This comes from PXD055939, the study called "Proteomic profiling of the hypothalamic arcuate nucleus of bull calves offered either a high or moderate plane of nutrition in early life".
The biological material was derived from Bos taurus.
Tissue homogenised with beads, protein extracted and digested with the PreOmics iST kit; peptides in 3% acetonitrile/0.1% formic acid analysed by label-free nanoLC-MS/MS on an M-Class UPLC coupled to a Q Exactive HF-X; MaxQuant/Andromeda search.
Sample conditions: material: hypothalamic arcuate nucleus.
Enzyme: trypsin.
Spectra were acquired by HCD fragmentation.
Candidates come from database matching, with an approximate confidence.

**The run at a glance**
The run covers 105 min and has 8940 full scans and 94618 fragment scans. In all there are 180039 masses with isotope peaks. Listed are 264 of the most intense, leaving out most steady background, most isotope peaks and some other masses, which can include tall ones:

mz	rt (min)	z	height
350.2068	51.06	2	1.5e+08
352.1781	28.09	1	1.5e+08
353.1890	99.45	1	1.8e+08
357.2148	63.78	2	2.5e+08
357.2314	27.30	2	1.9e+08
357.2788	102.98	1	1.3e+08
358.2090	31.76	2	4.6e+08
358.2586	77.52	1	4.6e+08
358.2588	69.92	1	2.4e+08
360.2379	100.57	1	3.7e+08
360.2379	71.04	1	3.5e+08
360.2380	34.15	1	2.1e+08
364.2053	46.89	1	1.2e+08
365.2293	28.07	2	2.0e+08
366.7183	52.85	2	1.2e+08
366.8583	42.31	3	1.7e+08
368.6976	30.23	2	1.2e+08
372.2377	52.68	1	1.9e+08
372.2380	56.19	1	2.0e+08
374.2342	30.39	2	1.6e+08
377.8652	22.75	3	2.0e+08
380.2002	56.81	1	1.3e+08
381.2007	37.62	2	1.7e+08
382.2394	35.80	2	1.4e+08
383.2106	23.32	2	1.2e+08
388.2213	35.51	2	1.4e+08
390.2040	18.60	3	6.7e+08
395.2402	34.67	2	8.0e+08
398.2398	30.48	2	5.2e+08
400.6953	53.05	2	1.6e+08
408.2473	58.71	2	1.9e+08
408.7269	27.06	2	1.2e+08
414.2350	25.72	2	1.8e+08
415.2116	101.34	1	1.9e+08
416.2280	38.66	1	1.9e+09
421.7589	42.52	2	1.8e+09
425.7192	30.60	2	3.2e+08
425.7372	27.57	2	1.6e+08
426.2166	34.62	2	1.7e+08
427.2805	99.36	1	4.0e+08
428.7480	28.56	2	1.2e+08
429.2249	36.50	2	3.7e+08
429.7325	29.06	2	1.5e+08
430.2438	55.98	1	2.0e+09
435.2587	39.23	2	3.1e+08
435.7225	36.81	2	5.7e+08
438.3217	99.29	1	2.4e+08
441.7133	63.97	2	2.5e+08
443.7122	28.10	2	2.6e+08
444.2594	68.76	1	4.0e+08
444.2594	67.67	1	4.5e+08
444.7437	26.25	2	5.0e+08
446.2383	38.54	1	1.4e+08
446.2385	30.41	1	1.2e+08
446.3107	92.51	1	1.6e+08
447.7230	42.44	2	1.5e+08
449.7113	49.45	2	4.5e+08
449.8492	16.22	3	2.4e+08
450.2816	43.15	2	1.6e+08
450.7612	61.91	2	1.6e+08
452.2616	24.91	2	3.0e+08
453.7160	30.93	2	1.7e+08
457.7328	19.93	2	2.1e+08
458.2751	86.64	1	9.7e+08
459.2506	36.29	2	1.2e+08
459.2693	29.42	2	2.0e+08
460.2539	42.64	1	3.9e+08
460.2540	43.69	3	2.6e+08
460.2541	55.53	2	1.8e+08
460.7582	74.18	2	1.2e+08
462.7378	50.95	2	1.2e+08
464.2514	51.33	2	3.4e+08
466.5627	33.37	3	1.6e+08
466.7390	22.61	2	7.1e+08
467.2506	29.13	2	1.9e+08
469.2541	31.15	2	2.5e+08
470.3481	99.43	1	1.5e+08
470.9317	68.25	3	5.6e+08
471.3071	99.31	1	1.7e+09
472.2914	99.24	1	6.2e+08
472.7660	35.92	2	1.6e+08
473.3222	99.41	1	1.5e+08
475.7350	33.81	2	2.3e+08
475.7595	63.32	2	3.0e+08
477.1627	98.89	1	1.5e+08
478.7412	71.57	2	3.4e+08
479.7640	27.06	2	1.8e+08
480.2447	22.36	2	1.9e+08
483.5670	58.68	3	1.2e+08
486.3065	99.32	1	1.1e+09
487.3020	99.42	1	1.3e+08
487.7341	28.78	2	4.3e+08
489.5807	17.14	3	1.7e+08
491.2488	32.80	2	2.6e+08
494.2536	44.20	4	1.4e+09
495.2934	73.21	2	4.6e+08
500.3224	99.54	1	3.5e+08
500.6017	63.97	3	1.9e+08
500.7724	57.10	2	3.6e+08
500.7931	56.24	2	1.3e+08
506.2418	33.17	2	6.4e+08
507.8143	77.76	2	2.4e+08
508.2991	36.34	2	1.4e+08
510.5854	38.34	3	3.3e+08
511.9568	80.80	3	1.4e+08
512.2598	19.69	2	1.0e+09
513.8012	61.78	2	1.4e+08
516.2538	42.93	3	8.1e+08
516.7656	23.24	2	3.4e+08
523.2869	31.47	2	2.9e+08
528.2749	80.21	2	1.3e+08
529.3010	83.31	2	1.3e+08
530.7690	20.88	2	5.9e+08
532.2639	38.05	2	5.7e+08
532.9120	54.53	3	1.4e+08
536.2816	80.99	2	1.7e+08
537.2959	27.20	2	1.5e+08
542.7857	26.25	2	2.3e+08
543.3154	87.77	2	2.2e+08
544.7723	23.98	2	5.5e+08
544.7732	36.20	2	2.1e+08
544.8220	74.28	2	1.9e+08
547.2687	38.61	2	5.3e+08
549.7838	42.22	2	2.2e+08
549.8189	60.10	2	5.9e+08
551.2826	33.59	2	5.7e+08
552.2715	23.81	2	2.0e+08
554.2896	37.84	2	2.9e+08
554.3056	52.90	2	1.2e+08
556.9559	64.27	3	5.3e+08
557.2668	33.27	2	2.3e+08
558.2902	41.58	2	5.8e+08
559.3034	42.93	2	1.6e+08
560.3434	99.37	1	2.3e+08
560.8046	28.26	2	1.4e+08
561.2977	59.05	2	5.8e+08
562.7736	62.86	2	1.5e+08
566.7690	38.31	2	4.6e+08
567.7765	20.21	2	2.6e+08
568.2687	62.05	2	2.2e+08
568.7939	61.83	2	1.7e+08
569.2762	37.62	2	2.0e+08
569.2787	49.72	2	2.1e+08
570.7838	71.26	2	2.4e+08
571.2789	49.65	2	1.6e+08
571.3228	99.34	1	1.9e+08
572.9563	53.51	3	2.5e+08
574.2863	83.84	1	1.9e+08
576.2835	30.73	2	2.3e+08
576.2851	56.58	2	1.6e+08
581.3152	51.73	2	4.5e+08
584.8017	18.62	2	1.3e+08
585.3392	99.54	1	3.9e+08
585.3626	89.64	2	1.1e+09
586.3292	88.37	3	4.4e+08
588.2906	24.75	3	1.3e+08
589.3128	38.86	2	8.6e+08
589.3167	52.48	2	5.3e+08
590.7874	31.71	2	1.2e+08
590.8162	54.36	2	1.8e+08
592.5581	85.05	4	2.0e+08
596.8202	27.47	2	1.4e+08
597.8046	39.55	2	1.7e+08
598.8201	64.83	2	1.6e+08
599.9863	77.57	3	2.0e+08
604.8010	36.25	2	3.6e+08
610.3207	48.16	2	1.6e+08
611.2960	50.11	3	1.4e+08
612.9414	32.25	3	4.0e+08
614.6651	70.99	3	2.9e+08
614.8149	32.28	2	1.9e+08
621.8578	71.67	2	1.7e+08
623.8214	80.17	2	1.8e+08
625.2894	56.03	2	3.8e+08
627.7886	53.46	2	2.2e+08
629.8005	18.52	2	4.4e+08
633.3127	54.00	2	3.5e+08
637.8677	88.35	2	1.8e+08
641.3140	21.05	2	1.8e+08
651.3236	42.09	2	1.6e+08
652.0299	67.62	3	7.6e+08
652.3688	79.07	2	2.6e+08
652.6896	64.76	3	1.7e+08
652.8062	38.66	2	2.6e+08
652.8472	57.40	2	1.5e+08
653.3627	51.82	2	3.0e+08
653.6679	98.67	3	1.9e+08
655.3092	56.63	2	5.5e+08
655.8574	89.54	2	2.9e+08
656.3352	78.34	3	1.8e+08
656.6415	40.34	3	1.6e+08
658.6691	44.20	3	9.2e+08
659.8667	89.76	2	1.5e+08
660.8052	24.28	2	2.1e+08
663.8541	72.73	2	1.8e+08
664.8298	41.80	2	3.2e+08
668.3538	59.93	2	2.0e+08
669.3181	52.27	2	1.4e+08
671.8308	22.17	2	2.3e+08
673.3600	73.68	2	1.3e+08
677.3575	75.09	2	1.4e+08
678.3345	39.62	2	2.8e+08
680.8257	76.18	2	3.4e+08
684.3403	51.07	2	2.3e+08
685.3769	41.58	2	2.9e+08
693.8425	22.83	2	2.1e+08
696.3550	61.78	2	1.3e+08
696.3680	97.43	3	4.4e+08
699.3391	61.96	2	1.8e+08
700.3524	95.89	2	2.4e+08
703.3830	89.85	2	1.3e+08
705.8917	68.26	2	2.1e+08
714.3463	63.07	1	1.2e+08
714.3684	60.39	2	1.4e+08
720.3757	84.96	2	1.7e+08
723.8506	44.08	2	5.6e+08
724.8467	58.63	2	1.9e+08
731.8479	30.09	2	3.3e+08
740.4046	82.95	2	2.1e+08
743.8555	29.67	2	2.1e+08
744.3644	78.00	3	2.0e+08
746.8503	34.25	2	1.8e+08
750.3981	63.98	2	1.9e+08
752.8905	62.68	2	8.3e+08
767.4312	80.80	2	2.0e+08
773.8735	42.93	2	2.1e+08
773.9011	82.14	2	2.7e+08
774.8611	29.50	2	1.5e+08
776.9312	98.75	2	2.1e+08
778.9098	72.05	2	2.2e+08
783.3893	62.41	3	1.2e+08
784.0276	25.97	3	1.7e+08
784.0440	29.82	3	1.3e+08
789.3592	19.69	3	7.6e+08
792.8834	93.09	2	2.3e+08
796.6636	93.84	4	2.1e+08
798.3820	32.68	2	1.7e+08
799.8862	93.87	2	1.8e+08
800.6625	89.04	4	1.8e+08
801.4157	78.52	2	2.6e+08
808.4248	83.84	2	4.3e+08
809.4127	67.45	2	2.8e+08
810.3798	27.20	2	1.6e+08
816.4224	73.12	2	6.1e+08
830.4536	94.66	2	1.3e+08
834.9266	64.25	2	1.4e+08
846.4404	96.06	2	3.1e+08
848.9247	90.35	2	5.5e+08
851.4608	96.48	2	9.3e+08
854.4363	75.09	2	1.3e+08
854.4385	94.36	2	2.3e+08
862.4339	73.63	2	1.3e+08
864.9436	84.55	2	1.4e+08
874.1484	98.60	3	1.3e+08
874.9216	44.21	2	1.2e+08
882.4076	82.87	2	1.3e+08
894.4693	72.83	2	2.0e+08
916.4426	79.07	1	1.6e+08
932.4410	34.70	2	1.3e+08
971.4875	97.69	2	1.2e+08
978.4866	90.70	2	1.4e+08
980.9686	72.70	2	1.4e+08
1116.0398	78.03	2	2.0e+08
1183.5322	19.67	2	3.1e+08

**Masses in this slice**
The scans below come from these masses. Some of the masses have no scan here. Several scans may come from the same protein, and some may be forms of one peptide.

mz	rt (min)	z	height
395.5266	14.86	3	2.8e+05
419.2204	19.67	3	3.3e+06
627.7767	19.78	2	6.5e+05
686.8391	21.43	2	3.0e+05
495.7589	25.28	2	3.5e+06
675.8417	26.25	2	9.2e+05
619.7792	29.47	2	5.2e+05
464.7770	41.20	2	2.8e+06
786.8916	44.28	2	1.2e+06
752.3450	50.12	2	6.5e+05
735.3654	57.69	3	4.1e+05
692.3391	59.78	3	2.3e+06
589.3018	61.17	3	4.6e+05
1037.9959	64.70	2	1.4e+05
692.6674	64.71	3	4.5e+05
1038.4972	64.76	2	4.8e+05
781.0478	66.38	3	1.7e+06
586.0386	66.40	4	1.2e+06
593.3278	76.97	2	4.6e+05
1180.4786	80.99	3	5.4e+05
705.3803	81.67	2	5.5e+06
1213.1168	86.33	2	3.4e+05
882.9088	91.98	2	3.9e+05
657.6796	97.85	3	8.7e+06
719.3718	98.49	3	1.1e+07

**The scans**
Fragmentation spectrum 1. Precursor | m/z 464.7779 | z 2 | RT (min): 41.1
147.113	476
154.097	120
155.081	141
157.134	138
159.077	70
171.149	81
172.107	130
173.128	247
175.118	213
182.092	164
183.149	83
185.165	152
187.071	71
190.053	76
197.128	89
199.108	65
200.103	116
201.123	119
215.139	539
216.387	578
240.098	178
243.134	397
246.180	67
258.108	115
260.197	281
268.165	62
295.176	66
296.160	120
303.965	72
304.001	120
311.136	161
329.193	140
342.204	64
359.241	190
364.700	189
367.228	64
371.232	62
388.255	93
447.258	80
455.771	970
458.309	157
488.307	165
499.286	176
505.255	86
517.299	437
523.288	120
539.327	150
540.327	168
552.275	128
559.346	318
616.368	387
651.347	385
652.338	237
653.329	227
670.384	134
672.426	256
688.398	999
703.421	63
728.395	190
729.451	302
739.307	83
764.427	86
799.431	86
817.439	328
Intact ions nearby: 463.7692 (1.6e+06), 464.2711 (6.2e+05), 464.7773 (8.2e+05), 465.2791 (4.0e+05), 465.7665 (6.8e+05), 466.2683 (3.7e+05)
Annotation: 147.113 (y1) | 260.197 (y2) | 388.255 (y3) | 517.299 (y4) | 616.368 (y5) | 729.451 (y6) | 200.103 (b2) | 371.232 (y3-NH3) | 499.286 (y4-H2O) | 182.092 (b2-H2O) | 295.176 (b3-H2O) | 296.160 (b3-NH3) | 523.288 (b5-H2O) | 651.347 (b6-H2O) | 764.427 (b7-H2O) | 172.107 (a2) | 455.771 (precursor-H2O²⁺) | 342.204 (internal LVE)
Ranked matches:
* QALVEQLK: 99%
From: E3 UFM1-protein ligase 1 (UFL1, A1A4I9)

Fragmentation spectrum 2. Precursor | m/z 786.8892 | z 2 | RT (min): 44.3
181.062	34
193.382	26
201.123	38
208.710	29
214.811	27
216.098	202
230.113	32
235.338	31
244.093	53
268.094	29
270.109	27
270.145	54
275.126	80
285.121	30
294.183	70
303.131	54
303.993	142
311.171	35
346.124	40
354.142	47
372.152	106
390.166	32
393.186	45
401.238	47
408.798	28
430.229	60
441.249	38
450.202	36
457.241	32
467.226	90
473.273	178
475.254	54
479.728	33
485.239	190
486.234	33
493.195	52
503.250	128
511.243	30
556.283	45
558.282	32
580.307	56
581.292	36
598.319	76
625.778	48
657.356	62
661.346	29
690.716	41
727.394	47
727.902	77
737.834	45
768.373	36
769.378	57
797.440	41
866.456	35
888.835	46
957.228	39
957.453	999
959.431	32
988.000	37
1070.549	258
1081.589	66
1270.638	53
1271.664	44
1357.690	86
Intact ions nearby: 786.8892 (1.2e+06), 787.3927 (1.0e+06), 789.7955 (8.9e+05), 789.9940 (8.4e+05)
Annotation: 473.273 (y5) | 957.453 (y9) | 1070.549 (y10) | 1357.690 (y13) | 216.098 (b2) | 303.131 (b3) | 390.166 (b4) | 503.250 (b5) | 285.121 (b3-H2O) | 372.152 (b4-H2O) | 485.239 (b5-H2O) | 598.319 (b6-H2O) | 475.254 (a5) | 201.123 (internal SI) | 230.113 (internal AAS) | 401.238 (internal SSII)
Ranked matches:
* SQSSIIPEEEPAASK: 90%
From: SWI/SNF-related matrix-associated actin-dependent regulator of chromatin subfamily E member 1 (SMARCE1, A5PKF6)

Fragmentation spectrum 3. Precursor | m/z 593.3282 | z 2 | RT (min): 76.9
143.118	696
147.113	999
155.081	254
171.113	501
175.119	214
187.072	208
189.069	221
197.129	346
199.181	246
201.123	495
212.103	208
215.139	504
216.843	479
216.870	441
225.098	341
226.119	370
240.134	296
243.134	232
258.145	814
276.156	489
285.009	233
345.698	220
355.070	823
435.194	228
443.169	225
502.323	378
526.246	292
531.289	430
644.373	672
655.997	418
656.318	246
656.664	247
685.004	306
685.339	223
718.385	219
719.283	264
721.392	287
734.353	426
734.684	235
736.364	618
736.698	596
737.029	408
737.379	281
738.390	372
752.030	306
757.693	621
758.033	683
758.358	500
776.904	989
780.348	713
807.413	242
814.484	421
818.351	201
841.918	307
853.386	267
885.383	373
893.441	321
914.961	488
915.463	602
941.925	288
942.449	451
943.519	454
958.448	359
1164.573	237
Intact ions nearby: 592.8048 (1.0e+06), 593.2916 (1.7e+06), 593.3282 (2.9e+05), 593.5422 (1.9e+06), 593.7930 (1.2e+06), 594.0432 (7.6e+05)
Annotation: 175.119 (y1) | 531.289 (y4) | 644.373 (y5) | 814.484 (y7) | 943.519 (y8) | 243.134 (b2) | 215.139 (a2)
Ranked matches:
* EIEGLLENIR: 80%
* another sequence or form: 20%
From: Kinesin-like protein (KIF3A, A0AAA9SDE6), if the peptide is right

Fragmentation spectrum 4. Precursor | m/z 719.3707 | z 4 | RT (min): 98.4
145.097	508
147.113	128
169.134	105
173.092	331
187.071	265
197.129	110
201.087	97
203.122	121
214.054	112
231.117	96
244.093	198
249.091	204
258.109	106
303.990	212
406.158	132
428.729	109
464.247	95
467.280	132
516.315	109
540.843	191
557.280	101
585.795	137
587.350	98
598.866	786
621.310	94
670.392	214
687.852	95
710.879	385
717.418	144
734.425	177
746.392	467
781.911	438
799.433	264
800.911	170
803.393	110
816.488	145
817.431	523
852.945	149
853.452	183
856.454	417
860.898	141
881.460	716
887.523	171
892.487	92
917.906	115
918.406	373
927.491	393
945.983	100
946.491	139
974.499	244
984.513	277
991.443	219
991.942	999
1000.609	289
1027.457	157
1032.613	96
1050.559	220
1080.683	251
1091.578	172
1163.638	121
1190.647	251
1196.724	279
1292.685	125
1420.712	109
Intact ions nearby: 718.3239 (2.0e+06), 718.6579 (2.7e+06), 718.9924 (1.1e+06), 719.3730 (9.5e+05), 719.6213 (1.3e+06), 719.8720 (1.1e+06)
Annotation: 147.113 (y1) | 892.487 (y7) | 1050.559 (y9) | 1163.638 (y10) | 1292.685 (y11) | 710.879 (y13²⁺) | 746.392 (y14²⁺) | 781.911 (y15²⁺) | 817.431 (y16²⁺) | 852.945 (y17²⁺) | 881.460 (y18²⁺) | 945.983 (y19²⁺) | 974.499 (y20²⁺) | 670.392 (b6) | 799.433 (b7) | 856.454 (b8) | 428.729 (b8²⁺) | 927.491 (b9) | 464.247 (b9²⁺) | 984.513 (b10) | 557.280 (b11²⁺) | 585.795 (b12²⁺) | 621.310 (b13²⁺) | 946.491 (y8-NH3) | 173.092 (internal EA-CO) | 187.071 (internal EG) | 201.087 (internal EA) | 244.093 (internal GEG) | 258.109 (internal AEG) | 853.452 (y17²⁺ iso1)
Ranked matches:
* RLSLEAEGAGEGAAAAGAELSALEEAFRK: 99%
From: Tubulin polymerization-promoting protein (TPPP, Q27957)
Apparently also in the isolation window: TM[Oxidation]VDELFAEIVR, charge 2, m/z 719.87; its peaks: 249.091 (b2) | 516.315 (y4) | 587.350 (y5) | 734.425 (y6) | 1091.578 (y9) | 1190.647 (y10)

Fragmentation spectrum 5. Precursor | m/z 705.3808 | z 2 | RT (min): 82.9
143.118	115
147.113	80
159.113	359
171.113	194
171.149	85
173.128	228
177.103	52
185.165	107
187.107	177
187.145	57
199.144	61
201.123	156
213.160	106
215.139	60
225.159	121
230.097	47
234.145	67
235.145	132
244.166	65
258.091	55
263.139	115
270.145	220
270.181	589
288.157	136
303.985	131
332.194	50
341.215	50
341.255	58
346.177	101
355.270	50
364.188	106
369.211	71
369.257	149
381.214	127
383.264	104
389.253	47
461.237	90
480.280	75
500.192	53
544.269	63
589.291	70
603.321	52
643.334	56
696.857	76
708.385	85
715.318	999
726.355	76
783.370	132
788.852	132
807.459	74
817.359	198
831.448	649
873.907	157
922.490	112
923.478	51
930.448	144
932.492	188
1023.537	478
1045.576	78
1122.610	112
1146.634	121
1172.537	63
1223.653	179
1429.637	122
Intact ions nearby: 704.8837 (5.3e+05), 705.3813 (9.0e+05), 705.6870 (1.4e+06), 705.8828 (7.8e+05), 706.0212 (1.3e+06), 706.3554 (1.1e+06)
Annotation: 147.113 (y1) | 234.145 (y2) | 381.214 (y3) | 480.280 (y4) | 708.385 (y6) | 807.459 (y7) | 922.490 (y8) | 1023.537 (y9) | 1122.610 (y10) | 1223.653 (y11) | 187.107 (b2) | 288.157 (b3) | 364.188 (y3-NH3) | 603.321 (y11-H2O²⁺) | 270.145 (b3-H2O) | 369.211 (b4-H2O) | 159.113 (a2)
Ranked matches:
* SVTVTDVDIVFSK: 99%
From: Tubulin polymerization-promoting protein (TPPP, Q27957)

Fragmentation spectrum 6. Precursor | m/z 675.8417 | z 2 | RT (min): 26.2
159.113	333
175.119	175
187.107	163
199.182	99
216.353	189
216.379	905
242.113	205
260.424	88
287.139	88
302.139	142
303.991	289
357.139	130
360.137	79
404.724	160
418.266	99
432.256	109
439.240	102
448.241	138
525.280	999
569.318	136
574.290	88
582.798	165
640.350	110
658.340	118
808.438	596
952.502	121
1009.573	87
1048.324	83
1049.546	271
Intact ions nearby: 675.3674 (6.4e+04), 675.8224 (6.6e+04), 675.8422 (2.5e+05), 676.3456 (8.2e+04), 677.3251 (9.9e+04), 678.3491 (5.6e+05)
Annotation: 175.119 (y1) | 432.256 (y4) | 569.318 (y5) | 640.350 (y6) | 808.438 (y8) | 404.724 (y8²⁺) | 448.241 (y9²⁺) | 952.502 (y10) | 1049.546 (y11) | 525.280 (y11²⁺) | 582.798 (y12²⁺) | 187.107 (b2) | 302.139 (b3) | 439.240 (y9-H2O²⁺) | 159.113 (a2) | 242.113 (internal PGS) | 357.139 (internal DPGS)
Ranked matches:
* SVDPGSPAAHSGLR: 99%
From: Na(+)/H(+) exchange regulatory cofactor NHE-RF (NHERF2, G3N1L5)

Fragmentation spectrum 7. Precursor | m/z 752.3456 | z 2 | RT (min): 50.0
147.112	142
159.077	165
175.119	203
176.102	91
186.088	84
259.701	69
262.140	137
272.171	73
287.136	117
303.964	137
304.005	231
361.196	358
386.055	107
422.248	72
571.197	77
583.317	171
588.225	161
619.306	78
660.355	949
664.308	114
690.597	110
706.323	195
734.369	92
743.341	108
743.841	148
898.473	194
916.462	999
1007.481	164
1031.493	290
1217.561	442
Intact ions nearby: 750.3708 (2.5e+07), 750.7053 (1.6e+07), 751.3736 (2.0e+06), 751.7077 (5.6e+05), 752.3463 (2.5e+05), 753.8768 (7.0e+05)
Annotation: 147.112 (y1) | 262.140 (y2) | 706.323 (y6) | 916.462 (y8) | 1031.493 (y9) | 1217.561 (y11) | 159.077 (b2) | 287.136 (b3) | 588.225 (b6) | 664.308 (y12-H2O²⁺) | 571.197 (b6-NH3) | 743.341 (precursor-H2O²⁺) | 743.841 (precursor-NH3²⁺) | 186.088 (internal GQ)
Ranked matches:
* TGQGEDPLSDELDK: 99%
From: E3 UFM1-protein ligase 1 (UFL1, A1A4I9)

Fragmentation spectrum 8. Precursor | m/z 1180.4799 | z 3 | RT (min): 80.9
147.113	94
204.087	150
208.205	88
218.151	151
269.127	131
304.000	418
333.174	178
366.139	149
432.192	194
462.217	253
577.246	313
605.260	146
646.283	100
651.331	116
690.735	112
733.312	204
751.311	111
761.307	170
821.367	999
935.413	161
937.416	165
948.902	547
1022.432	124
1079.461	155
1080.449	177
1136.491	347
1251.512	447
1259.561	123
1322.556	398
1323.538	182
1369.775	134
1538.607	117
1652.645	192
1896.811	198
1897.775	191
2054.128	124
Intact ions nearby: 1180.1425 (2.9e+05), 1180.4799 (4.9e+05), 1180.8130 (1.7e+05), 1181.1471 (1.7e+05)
Annotation: 147.113 (y1) | 218.151 (y2) | 333.174 (y3) | 462.217 (y4) | 577.246 (y5) | 821.367 (y7) | 935.413 (y8) | 1022.432 (y9) | 1079.461 (y10) | 1136.491 (y11) | 1251.512 (y12) | 1322.556 (y13) | 1538.607 (y15) | 1652.645 (y17) | 1896.811 (y19) | 948.902 (y19²⁺) | 937.416 (b8) | 761.307 (y15-NH3²⁺) | 269.127 (b3-H2O) | 432.192 (b4-H2O) | 605.260 (b6-NH3) | 733.312 (b7-H2O)
Ranked matches:
* GQTYATEWSDDESGNPFGGSEAN[Deamidated]GGSNPFDEDAK picked at isotope +2: 90%
From: Protein kinase C and casein kinase substrate in neurons protein 1 (PACSIN1, A7MBI0)

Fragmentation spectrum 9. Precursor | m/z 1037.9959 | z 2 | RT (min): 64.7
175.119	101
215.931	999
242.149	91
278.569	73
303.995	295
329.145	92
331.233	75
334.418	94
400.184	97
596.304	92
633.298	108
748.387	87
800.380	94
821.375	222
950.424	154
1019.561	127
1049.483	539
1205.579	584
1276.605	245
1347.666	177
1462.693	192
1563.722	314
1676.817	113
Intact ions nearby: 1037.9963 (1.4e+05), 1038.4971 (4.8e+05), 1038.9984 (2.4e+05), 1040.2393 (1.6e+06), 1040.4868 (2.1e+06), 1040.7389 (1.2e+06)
Annotation: 175.119 (y1) | 633.298 (y6) | 821.375 (y8) | 950.424 (y9) | 1049.483 (y10) | 1205.579 (y12) | 1276.605 (y13) | 1347.666 (y14) | 329.145 (b4) | 400.184 (b5) | 596.304 (b7-H2O)
Ranked matches:
* AEGAALTNAAGVVESTSQAGDR: 90%
From: Protein kinase C and casein kinase substrate in neurons protein 1 (PACSIN1, A7MBI0)

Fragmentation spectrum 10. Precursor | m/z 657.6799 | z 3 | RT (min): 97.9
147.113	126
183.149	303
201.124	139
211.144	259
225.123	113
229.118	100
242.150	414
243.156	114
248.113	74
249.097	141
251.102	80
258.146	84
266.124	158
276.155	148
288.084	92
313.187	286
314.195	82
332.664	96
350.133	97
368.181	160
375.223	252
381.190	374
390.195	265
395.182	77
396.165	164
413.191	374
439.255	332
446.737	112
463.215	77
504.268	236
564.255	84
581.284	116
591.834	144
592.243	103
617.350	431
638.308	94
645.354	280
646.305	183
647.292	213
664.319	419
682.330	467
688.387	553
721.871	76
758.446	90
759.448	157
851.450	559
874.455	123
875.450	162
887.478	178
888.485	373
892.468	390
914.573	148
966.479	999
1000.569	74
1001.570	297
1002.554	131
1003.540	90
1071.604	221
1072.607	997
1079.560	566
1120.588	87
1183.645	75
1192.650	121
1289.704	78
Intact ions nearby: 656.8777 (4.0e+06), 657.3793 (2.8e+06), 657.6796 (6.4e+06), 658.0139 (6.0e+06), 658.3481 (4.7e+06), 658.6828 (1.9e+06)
Annotation: 147.113 (y1) | 276.155 (y2) | 375.223 (y3) | 504.268 (y4) | 617.350 (y5) | 688.387 (y6) | 851.450 (y7) | 966.479 (y8) | 1079.560 (y9) | 1192.650 (y10) | 1289.704 (y11) | 645.354 (y11²⁺) | 266.124 (b2) | 413.191 (b3) | 581.284 (b5) | 682.330 (b6) | 390.195 (b7²⁺) | 892.468 (b8) | 446.737 (b8²⁺) | 1120.588 (b10) | 258.146 (y2-H2O) | 248.113 (b2-H2O) | 249.097 (b2-NH3) | 395.182 (b3-H2O) | 396.165 (b3-NH3) | 564.255 (b5-NH3) | 664.319 (b6-H2O) | 332.664 (b6-H2O²⁺) | 381.190 (b7-H2O²⁺) | 874.455 (b8-H2O) | 183.149 (internal PL-CO) | 201.124 (internal LD-CO) | 211.144 (internal PL) | 229.118 (internal LD) | 350.133 (internal DYA) | 439.255 (internal PLLD)
Ranked matches:
* QHFPATPLLDYALEVEK: 99%
From: ATP-citrate synthase (ACLY, Q32PF2)

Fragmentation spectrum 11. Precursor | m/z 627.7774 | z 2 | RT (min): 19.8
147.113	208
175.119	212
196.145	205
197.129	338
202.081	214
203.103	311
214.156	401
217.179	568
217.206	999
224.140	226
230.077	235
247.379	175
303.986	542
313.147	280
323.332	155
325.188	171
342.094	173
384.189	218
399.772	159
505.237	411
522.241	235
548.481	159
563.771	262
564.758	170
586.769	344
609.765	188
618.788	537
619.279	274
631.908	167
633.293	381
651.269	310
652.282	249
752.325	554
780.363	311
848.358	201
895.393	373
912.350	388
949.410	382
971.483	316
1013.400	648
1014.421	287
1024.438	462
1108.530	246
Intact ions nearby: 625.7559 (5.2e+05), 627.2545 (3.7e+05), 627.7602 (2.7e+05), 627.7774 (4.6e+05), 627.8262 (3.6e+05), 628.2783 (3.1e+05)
Annotation: 175.119 (y1) | 522.241 (y4) | 651.269 (y5) | 752.325 (y6) | 912.350 (y7) | 1013.400 (y8) | 848.358 (y7-CH4SO) | 224.140 (b2-H2O) | 325.188 (b3-H2O) | 214.156 (a2)
Ranked matches:
* QLTC[Carbamidomethyl]TEEM[Oxidation]AR: 99%
From: Na(+)/H(+) exchange regulatory cofactor NHE-RF (NHERF2, G3N1L5)
Apparently also in the isolation window: DNEDFQESNR, charge 2, m/z 627.25; its peaks: 230.077 (b2) | 505.237 (y4) | 633.293 (y5) | 780.363 (y6) | 895.393 (y7) | 1024.438 (y8)

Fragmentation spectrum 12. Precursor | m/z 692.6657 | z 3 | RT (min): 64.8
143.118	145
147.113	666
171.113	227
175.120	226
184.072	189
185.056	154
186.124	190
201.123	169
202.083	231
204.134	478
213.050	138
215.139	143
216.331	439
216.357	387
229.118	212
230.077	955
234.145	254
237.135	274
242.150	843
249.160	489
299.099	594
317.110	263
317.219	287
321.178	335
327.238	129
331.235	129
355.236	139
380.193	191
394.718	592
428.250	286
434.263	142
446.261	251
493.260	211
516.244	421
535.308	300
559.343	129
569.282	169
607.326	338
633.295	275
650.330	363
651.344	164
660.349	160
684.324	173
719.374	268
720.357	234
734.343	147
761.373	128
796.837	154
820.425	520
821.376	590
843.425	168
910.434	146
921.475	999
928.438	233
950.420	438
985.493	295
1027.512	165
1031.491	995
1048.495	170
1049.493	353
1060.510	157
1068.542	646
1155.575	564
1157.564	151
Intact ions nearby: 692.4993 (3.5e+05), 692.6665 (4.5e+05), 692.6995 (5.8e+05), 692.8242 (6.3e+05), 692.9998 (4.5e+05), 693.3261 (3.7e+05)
Compared with scan 9, this peptide measures about 1.00 Da heavier. Shared peaks include scan 9's y1, y6, y8, y9 and y10.
Annotation: 175.120 (y1) | 633.295 (y6) | 734.343 (y7) | 821.376 (y8) | 950.420 (y9) | 1049.493 (y10) | 928.438 (b11) | 1027.512 (b12) | 516.244 (y10-H2O²⁺) | 910.434 (b11-H2O)
Ranked matches:
* AEGAALTN[Deamidated]AAGVVESTSQAGDR: 90%
From: Protein kinase C and casein kinase substrate in neurons protein 1 (PACSIN1, A7MBI0)

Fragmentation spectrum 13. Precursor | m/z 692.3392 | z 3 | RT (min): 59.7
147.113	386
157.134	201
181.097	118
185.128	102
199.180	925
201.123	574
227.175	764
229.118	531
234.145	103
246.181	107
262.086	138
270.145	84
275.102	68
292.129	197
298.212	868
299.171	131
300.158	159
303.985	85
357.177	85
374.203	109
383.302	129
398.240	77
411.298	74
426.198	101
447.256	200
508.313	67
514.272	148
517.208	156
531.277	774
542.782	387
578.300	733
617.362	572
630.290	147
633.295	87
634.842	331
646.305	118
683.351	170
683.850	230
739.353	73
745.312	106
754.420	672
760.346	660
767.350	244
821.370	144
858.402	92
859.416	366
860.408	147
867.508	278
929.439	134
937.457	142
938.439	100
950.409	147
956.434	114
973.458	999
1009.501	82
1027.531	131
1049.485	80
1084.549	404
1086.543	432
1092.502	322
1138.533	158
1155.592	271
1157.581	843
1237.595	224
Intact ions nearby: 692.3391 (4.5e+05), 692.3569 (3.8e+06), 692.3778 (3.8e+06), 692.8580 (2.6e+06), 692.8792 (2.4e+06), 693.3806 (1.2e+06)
Same neutral mass as scan 9, at another charge, but 5 min earlier. Recurring here: scan 9's y6, y8, y9 and y10.
Annotation: 633.295 (y6) | 821.370 (y8) | 950.409 (y9) | 1049.485 (y10) | 630.290 (y13-NH3²⁺) | 929.439 (y20-NH3²⁺) | 1009.501 (b12-NH3) | 1237.595 (b14-NH3)
Ranked matches:
* AEGAALTNAAGVVESTSQAGDR: 60%
* another sequence or form: 40%
From: Protein kinase C and casein kinase substrate in neurons protein 1 (PACSIN1, A7MBI0), if the peptide is right
Apparently also in the isolation window: LIAINVNDPEASK, charge 2, m/z 692.38; its peaks: 147.113 (y1) | 227.175 (b2) | 234.145 (y2) | 298.212 (b3) | 411.298 (b4) | 531.277 (y5) | 646.305 (y6) | 760.346 (y7) | 859.416 (y8) | 973.458 (y9) | 1086.543 (y10) | 1157.581 (y11)

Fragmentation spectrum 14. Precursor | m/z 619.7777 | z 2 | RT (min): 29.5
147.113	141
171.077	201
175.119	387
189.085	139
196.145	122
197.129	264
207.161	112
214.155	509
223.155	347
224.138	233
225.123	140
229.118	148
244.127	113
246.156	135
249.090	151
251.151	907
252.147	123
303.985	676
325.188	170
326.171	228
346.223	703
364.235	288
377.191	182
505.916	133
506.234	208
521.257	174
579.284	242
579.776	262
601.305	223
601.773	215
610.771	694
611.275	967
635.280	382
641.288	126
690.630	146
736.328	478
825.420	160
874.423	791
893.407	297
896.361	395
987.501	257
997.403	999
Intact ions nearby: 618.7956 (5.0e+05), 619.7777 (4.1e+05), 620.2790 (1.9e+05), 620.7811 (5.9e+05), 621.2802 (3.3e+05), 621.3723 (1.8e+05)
Compared with scan 11, this peptide measures about 16.00 Da lighter. Shared peaks include that scan's y1. Moved by the same mass: scan 11's y4 to 506.234, y5 to 635.280, y6 to 736.328, y7 to 896.361, y8 to 997.403.
Annotation: 175.119 (y1) | 246.156 (y2) | 377.191 (y3) | 506.234 (y4) | 635.280 (y5) | 736.328 (y6) | 896.361 (y7) | 997.403 (y8) | 224.138 (b2-H2O) | 225.123 (b2-NH3) | 325.188 (b3-H2O) | 326.171 (b3-NH3) | 214.155 (a2) | 610.771 (precursor-H2O²⁺) | 611.275 (precursor-H2O²⁺ iso1)
Ranked matches:
* QLTC[Carbamidomethyl]TEEMAR: 99%
From: Na(+)/H(+) exchange regulatory cofactor NHE-RF (NHERF2, G3N1L5)

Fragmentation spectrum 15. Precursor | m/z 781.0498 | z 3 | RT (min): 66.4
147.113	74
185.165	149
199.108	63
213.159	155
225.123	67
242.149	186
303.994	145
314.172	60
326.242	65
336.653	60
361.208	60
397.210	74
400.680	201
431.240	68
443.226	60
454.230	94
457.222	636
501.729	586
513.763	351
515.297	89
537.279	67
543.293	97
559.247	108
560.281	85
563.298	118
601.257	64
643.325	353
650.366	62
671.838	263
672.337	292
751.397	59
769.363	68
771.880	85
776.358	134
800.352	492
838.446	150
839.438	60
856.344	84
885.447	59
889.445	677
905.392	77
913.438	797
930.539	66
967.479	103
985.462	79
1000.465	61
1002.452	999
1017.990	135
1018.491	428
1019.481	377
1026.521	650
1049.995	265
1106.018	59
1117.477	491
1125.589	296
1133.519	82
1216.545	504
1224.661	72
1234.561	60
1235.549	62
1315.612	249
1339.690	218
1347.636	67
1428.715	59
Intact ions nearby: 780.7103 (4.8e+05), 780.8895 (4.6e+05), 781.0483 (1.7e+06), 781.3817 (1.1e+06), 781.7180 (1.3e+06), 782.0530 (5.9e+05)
Annotation: 147.113 (y1) | 431.240 (y3) | 560.281 (y4) | 776.358 (y6) | 905.392 (y7) | 1002.452 (y8) | 501.729 (y8²⁺) | 1117.477 (y9) | 559.247 (y9²⁺) | 1216.545 (y10) | 1315.612 (y11) | 601.257 (b5) | 336.653 (b6²⁺) | 800.352 (b7) | 400.680 (b7²⁺) | 913.438 (b8) | 457.222 (b8²⁺) | 1026.521 (b9) | 513.763 (b9²⁺) | 1125.589 (b10) | 563.298 (b10²⁺) | 1224.661 (b11) | 1339.690 (b12) | 885.447 (a8) | 185.165 (internal LV-CO) | 213.159 (internal LV) | 314.172 (internal VVD) | 326.242 (internal LLV)
Ranked matches:
* AREDEAQLLVVDPETDEHFK: 99%
From: Na(+)/H(+) exchange regulatory cofactor NHE-RF (NHERF2, G3N1L5)
Apparently also in the isolation window: LQEEM[Oxidation]LQREEAESTLQSFR, charge 3, m/z 780.71; its peaks: 242.149 (b2) | 537.279 (y4) | 650.366 (y5) | 838.446 (y7) | 967.479 (y8)

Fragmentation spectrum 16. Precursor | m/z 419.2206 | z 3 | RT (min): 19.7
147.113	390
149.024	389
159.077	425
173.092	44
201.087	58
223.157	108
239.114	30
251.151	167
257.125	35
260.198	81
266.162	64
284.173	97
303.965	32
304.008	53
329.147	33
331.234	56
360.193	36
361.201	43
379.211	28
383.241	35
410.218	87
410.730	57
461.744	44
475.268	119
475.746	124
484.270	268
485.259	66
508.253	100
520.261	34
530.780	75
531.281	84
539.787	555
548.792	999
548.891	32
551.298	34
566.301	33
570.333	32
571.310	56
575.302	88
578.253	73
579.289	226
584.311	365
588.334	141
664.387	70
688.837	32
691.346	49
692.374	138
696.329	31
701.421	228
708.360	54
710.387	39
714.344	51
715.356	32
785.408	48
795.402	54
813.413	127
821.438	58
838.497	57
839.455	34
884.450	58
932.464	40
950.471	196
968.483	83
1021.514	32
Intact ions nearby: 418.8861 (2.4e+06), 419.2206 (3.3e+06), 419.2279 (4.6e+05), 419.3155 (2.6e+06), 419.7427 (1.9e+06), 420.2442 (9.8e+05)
Annotation: 147.113 (y1) | 284.173 (y2) | 383.241 (y3) | 838.497 (y7) | 484.270 (y8²⁺) | 548.792 (y9²⁺) | 584.311 (y10²⁺) | 159.077 (b2) | 266.162 (y2-H2O) | 475.268 (y8-H2O²⁺) | 539.787 (y9-H2O²⁺) | 575.302 (y10-H2O²⁺) | 173.092 (internal AE-CO) | 201.087 (internal AE)
Ranked matches:
* SAEEAVREVHK picked at isotope +1: 99%
From: Tubulin polymerization-promoting protein (TPPP, Q27957)

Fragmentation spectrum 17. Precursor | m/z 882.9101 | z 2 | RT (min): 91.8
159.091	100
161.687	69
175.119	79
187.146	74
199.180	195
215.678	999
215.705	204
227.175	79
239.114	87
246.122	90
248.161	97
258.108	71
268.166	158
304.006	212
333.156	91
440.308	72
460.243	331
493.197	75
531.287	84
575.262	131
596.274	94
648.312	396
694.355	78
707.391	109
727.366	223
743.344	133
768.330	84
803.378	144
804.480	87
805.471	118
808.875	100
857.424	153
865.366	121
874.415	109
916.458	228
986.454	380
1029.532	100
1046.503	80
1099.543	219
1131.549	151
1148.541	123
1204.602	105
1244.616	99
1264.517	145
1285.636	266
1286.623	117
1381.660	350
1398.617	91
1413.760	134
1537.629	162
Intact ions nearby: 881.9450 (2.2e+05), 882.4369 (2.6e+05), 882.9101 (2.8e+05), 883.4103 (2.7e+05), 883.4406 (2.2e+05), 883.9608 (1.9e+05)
Annotation: 175.119 (y1) | 531.287 (y4) | 694.355 (y5) | 857.424 (y6) | 986.454 (y7) | 1099.543 (y8) | 1285.636 (y9) | 333.156 (b3) | 159.091 (imm(W))
Ranked matches:
* FANM[Oxidation]WLEYYNLER: 99%
From: Spliceosome associated factor 3, U4/U6 recycling protein (SART3, A0ABI0NTJ2)

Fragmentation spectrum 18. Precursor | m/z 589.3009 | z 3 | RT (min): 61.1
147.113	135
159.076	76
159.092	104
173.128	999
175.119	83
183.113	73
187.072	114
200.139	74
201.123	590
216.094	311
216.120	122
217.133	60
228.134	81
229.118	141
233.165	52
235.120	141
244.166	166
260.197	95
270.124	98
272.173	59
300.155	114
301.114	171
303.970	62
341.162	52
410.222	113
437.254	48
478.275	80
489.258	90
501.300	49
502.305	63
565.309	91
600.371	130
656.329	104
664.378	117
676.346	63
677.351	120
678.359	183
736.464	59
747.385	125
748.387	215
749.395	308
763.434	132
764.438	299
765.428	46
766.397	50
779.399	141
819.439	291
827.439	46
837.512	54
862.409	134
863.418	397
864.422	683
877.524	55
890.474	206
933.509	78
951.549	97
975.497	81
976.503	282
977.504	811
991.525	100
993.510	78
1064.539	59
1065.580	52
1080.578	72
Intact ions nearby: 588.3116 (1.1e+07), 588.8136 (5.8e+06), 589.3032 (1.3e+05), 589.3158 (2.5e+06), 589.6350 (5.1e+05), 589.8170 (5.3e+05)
Annotation: 175.119 (y1) | 437.254 (y3) | 565.309 (y4) | 664.378 (y5) | 827.439 (y6) | 478.275 (b4) | 678.359 (b6) | 747.385 (b7-H2O) | 656.329 (b12-H2O²⁺)
Ranked matches:
* HLNLAESSSYVQVYR: 90%
From: Protein kinase C and casein kinase substrate in neurons protein 1 (PACSIN1, A7MBI0)

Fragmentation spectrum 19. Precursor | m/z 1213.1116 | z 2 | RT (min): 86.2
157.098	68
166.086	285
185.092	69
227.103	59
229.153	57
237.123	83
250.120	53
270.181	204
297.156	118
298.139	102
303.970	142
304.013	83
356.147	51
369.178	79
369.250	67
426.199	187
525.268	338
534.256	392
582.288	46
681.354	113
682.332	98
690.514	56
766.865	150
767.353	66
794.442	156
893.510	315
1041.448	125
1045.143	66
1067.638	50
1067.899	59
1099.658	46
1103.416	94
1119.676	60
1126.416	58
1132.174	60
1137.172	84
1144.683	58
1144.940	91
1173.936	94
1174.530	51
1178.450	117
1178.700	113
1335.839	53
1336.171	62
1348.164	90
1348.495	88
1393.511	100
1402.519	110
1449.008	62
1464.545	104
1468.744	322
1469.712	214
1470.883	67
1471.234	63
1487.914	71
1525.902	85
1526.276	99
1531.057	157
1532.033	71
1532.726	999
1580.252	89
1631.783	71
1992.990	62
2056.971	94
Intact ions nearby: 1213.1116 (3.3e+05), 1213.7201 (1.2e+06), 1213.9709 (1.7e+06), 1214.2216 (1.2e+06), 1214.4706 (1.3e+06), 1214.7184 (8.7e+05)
Annotation: 682.332 (y5) | 1041.448 (y8) | 1532.726 (y13) | 766.865 (y13²⁺) | 1631.783 (y14) | 2056.971 (y18) | 157.098 (b2) | 270.181 (b3) | 369.250 (b4) | 794.442 (b8) | 893.510 (b9) | 1992.990 (y18-CH4SO) | 297.156 (internal PAQ) | 426.199 (internal PAQE) | 525.268 (internal PAQEV)
Ranked matches:
* GVIVPAQEVPPPTVPM[Oxidation]DYSWAR: 90%
From: ATP-citrate synthase (ACLY, Q32PF2)

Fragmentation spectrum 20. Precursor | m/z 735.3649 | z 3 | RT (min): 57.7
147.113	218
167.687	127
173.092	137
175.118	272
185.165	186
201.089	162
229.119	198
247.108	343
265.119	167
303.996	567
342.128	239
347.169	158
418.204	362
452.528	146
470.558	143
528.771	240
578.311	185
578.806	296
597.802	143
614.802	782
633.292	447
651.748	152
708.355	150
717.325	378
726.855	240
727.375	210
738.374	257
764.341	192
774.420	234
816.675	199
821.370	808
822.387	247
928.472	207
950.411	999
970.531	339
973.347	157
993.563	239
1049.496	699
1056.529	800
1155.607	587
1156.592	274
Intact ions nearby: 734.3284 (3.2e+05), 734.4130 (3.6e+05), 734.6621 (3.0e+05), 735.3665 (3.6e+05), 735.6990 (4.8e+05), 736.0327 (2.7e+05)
Against scan 12, this peptide measures about 128.10 Da heavier. Shared peaks include scan 12's y1, y6, y8, y9 and y10. Moved by the same mass: scan 12's b11 to 1056.529 (b12 here), b12 to 1155.607 (b13 here).
Annotation: 175.118 (y1) | 347.169 (y3) | 418.204 (y4) | 633.292 (y6) | 821.370 (y8) | 950.411 (y9) | 1049.496 (y10) | 928.472 (b10) | 1056.529 (b12) | 528.771 (b12²⁺) | 1155.607 (b13) | 578.311 (b13²⁺) | 201.089 (y4-NH3²⁺) | 265.119 (y5-NH3²⁺) | 717.325 (y7-NH3) | 727.375 (b16-NH3²⁺) | 229.119 (internal VE)
Ranked matches:
* KAEGAALTN[Deamidated]AAGVVESTSQAGDR: 75%
* another sequence or form: 25%
From: Protein kinase C and casein kinase substrate in neurons protein 1 (PACSIN1, A7MBI0), if the peptide is right

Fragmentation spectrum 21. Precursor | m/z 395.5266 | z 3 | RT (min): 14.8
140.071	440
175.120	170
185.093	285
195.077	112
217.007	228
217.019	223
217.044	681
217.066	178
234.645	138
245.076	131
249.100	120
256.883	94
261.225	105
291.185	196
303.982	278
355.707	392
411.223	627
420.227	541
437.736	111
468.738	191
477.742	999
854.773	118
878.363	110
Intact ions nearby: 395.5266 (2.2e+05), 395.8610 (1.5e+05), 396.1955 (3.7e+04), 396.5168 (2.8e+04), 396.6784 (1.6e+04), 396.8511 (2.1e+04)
Annotation: 175.120 (y1) | 234.645 (y3²⁺) | 291.185 (y4²⁺) | 355.707 (y5²⁺) | 420.227 (y6²⁺) | 477.742 (y7²⁺) | 411.223 (y6-H2O²⁺) | 468.738 (y7-H2O²⁺) | 245.076 (internal DE)
Ranked matches:
* ETDEELHRR: 99%
From: Na(+)/H(+) exchange regulatory cofactor NHE-RF (NHERF2, G3N1L5)

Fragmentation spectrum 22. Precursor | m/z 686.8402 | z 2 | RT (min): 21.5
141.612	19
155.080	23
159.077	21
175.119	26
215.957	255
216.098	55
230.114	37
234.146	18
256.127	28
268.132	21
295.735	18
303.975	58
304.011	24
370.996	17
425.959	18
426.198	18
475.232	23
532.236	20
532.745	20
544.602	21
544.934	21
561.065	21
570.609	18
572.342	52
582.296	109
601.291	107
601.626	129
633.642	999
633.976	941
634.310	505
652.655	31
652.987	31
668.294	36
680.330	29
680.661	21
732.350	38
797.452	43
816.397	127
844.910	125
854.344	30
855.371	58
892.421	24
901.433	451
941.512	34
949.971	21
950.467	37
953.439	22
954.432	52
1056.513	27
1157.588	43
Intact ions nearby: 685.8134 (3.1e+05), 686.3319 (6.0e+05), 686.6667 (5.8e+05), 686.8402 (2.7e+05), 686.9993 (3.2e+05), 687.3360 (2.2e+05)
Annotation: 234.146 (y2) | 572.342 (y6) | 797.452 (y9) | 941.512 (y11) | 1157.588 (y13) | 216.098 (b2) | 634.310 (y14-H2O²⁺)
Ranked matches:
* SQTDSGPGAPVAASK: 90%
From: Diacylglycerol kinase (DGKH, A0AAA9SZX0)

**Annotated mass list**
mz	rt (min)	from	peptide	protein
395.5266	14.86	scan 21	ETDEELHRR	NHERF2
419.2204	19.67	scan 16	SAEEAVREVHK picked at isotope +1	TPPP
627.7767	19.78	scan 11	QLTC[Carbamidomethyl]TEEM[Oxidation]AR	NHERF2
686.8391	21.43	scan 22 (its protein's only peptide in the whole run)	SQTDSGPGAPVAASK	DGKH (rests on one peptide)
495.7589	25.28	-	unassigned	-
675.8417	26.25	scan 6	SVDPGSPAAHSGLR	NHERF2
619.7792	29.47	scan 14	QLTC[Carbamidomethyl]TEEMAR	NHERF2
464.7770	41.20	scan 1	QALVEQLK	UFL1
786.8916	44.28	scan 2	SQSSIIPEEEPAASK	SMARCE1
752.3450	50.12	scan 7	TGQGEDPLSDELDK	UFL1
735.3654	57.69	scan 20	KAEGAALTN[Deamidated]AAGVVESTSQAGDR (uncertain)	PACSIN1, if the peptide is right
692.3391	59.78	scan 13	AEGAALTNAAGVVESTSQAGDR (uncertain)	PACSIN1, if the peptide is right
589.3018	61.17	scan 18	HLNLAESSSYVQVYR	PACSIN1
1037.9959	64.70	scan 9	AEGAALTNAAGVVESTSQAGDR	PACSIN1
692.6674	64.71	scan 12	AEGAALTN[Deamidated]AAGVVESTSQAGDR	PACSIN1
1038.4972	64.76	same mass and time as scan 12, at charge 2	AEGAALTN[Deamidated]AAGVVESTSQAGDR	PACSIN1
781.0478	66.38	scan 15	AREDEAQLLVVDPETDEHFK	NHERF2
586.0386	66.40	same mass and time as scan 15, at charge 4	AREDEAQLLVVDPETDEHFK	NHERF2
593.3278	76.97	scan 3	EIEGLLENIR (uncertain)	KIF3A, if the peptide is right
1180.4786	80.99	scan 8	GQTYATEWSDDESGNPFGGSEAN[Deamidated]GGSNPFDEDAK picked at isotope +2	PACSIN1
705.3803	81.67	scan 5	SVTVTDVDIVFSK	TPPP
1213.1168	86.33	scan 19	GVIVPAQEVPPPTVPM[Oxidation]DYSWAR	ACLY
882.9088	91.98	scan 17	FANM[Oxidation]WLEYYNLER	SART3
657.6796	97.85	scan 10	QHFPATPLLDYALEVEK	ACLY
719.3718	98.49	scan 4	RLSLEAEGAGEGAAAAGAELSALEEAFRK	TPPP

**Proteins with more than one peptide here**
- Scans 1 and 7: 2 peptides of E3 UFM1-protein ligase 1 (UFL1, A1A4I9). These scans cover residues 668-675 and 744-757 of its 792 residues.
- Scans 4, 5 and 16: 3 peptides of Tubulin polymerization-promoting protein (TPPP, Q27957). These scans cover residues 28-56, 89-101 and 131-141 of its 218 residues.
- Scans 6, 11, 14, 15 and 21: 4 peptides of Na(+)/H(+) exchange regulatory cofactor NHE-RF (NHERF2, G3N1L5). These scans cover residues 91-109, 178-191 and 218-237 of its 337 residues.
- Scans 8, 9, 12 and 18: 3 peptides of Protein kinase C and casein kinase substrate in neurons protein 1 (PACSIN1, A7MBI0). These scans cover residues 255-269, 323-344 and 353-386 of its 444 residues. Scans 13 and 20 may belong here too.
- Scans 10 and 19: 2 peptides of ATP-citrate synthase (ACLY, Q32PF2). These scans cover residues 798-819 and 986-1002 of its 1091 residues.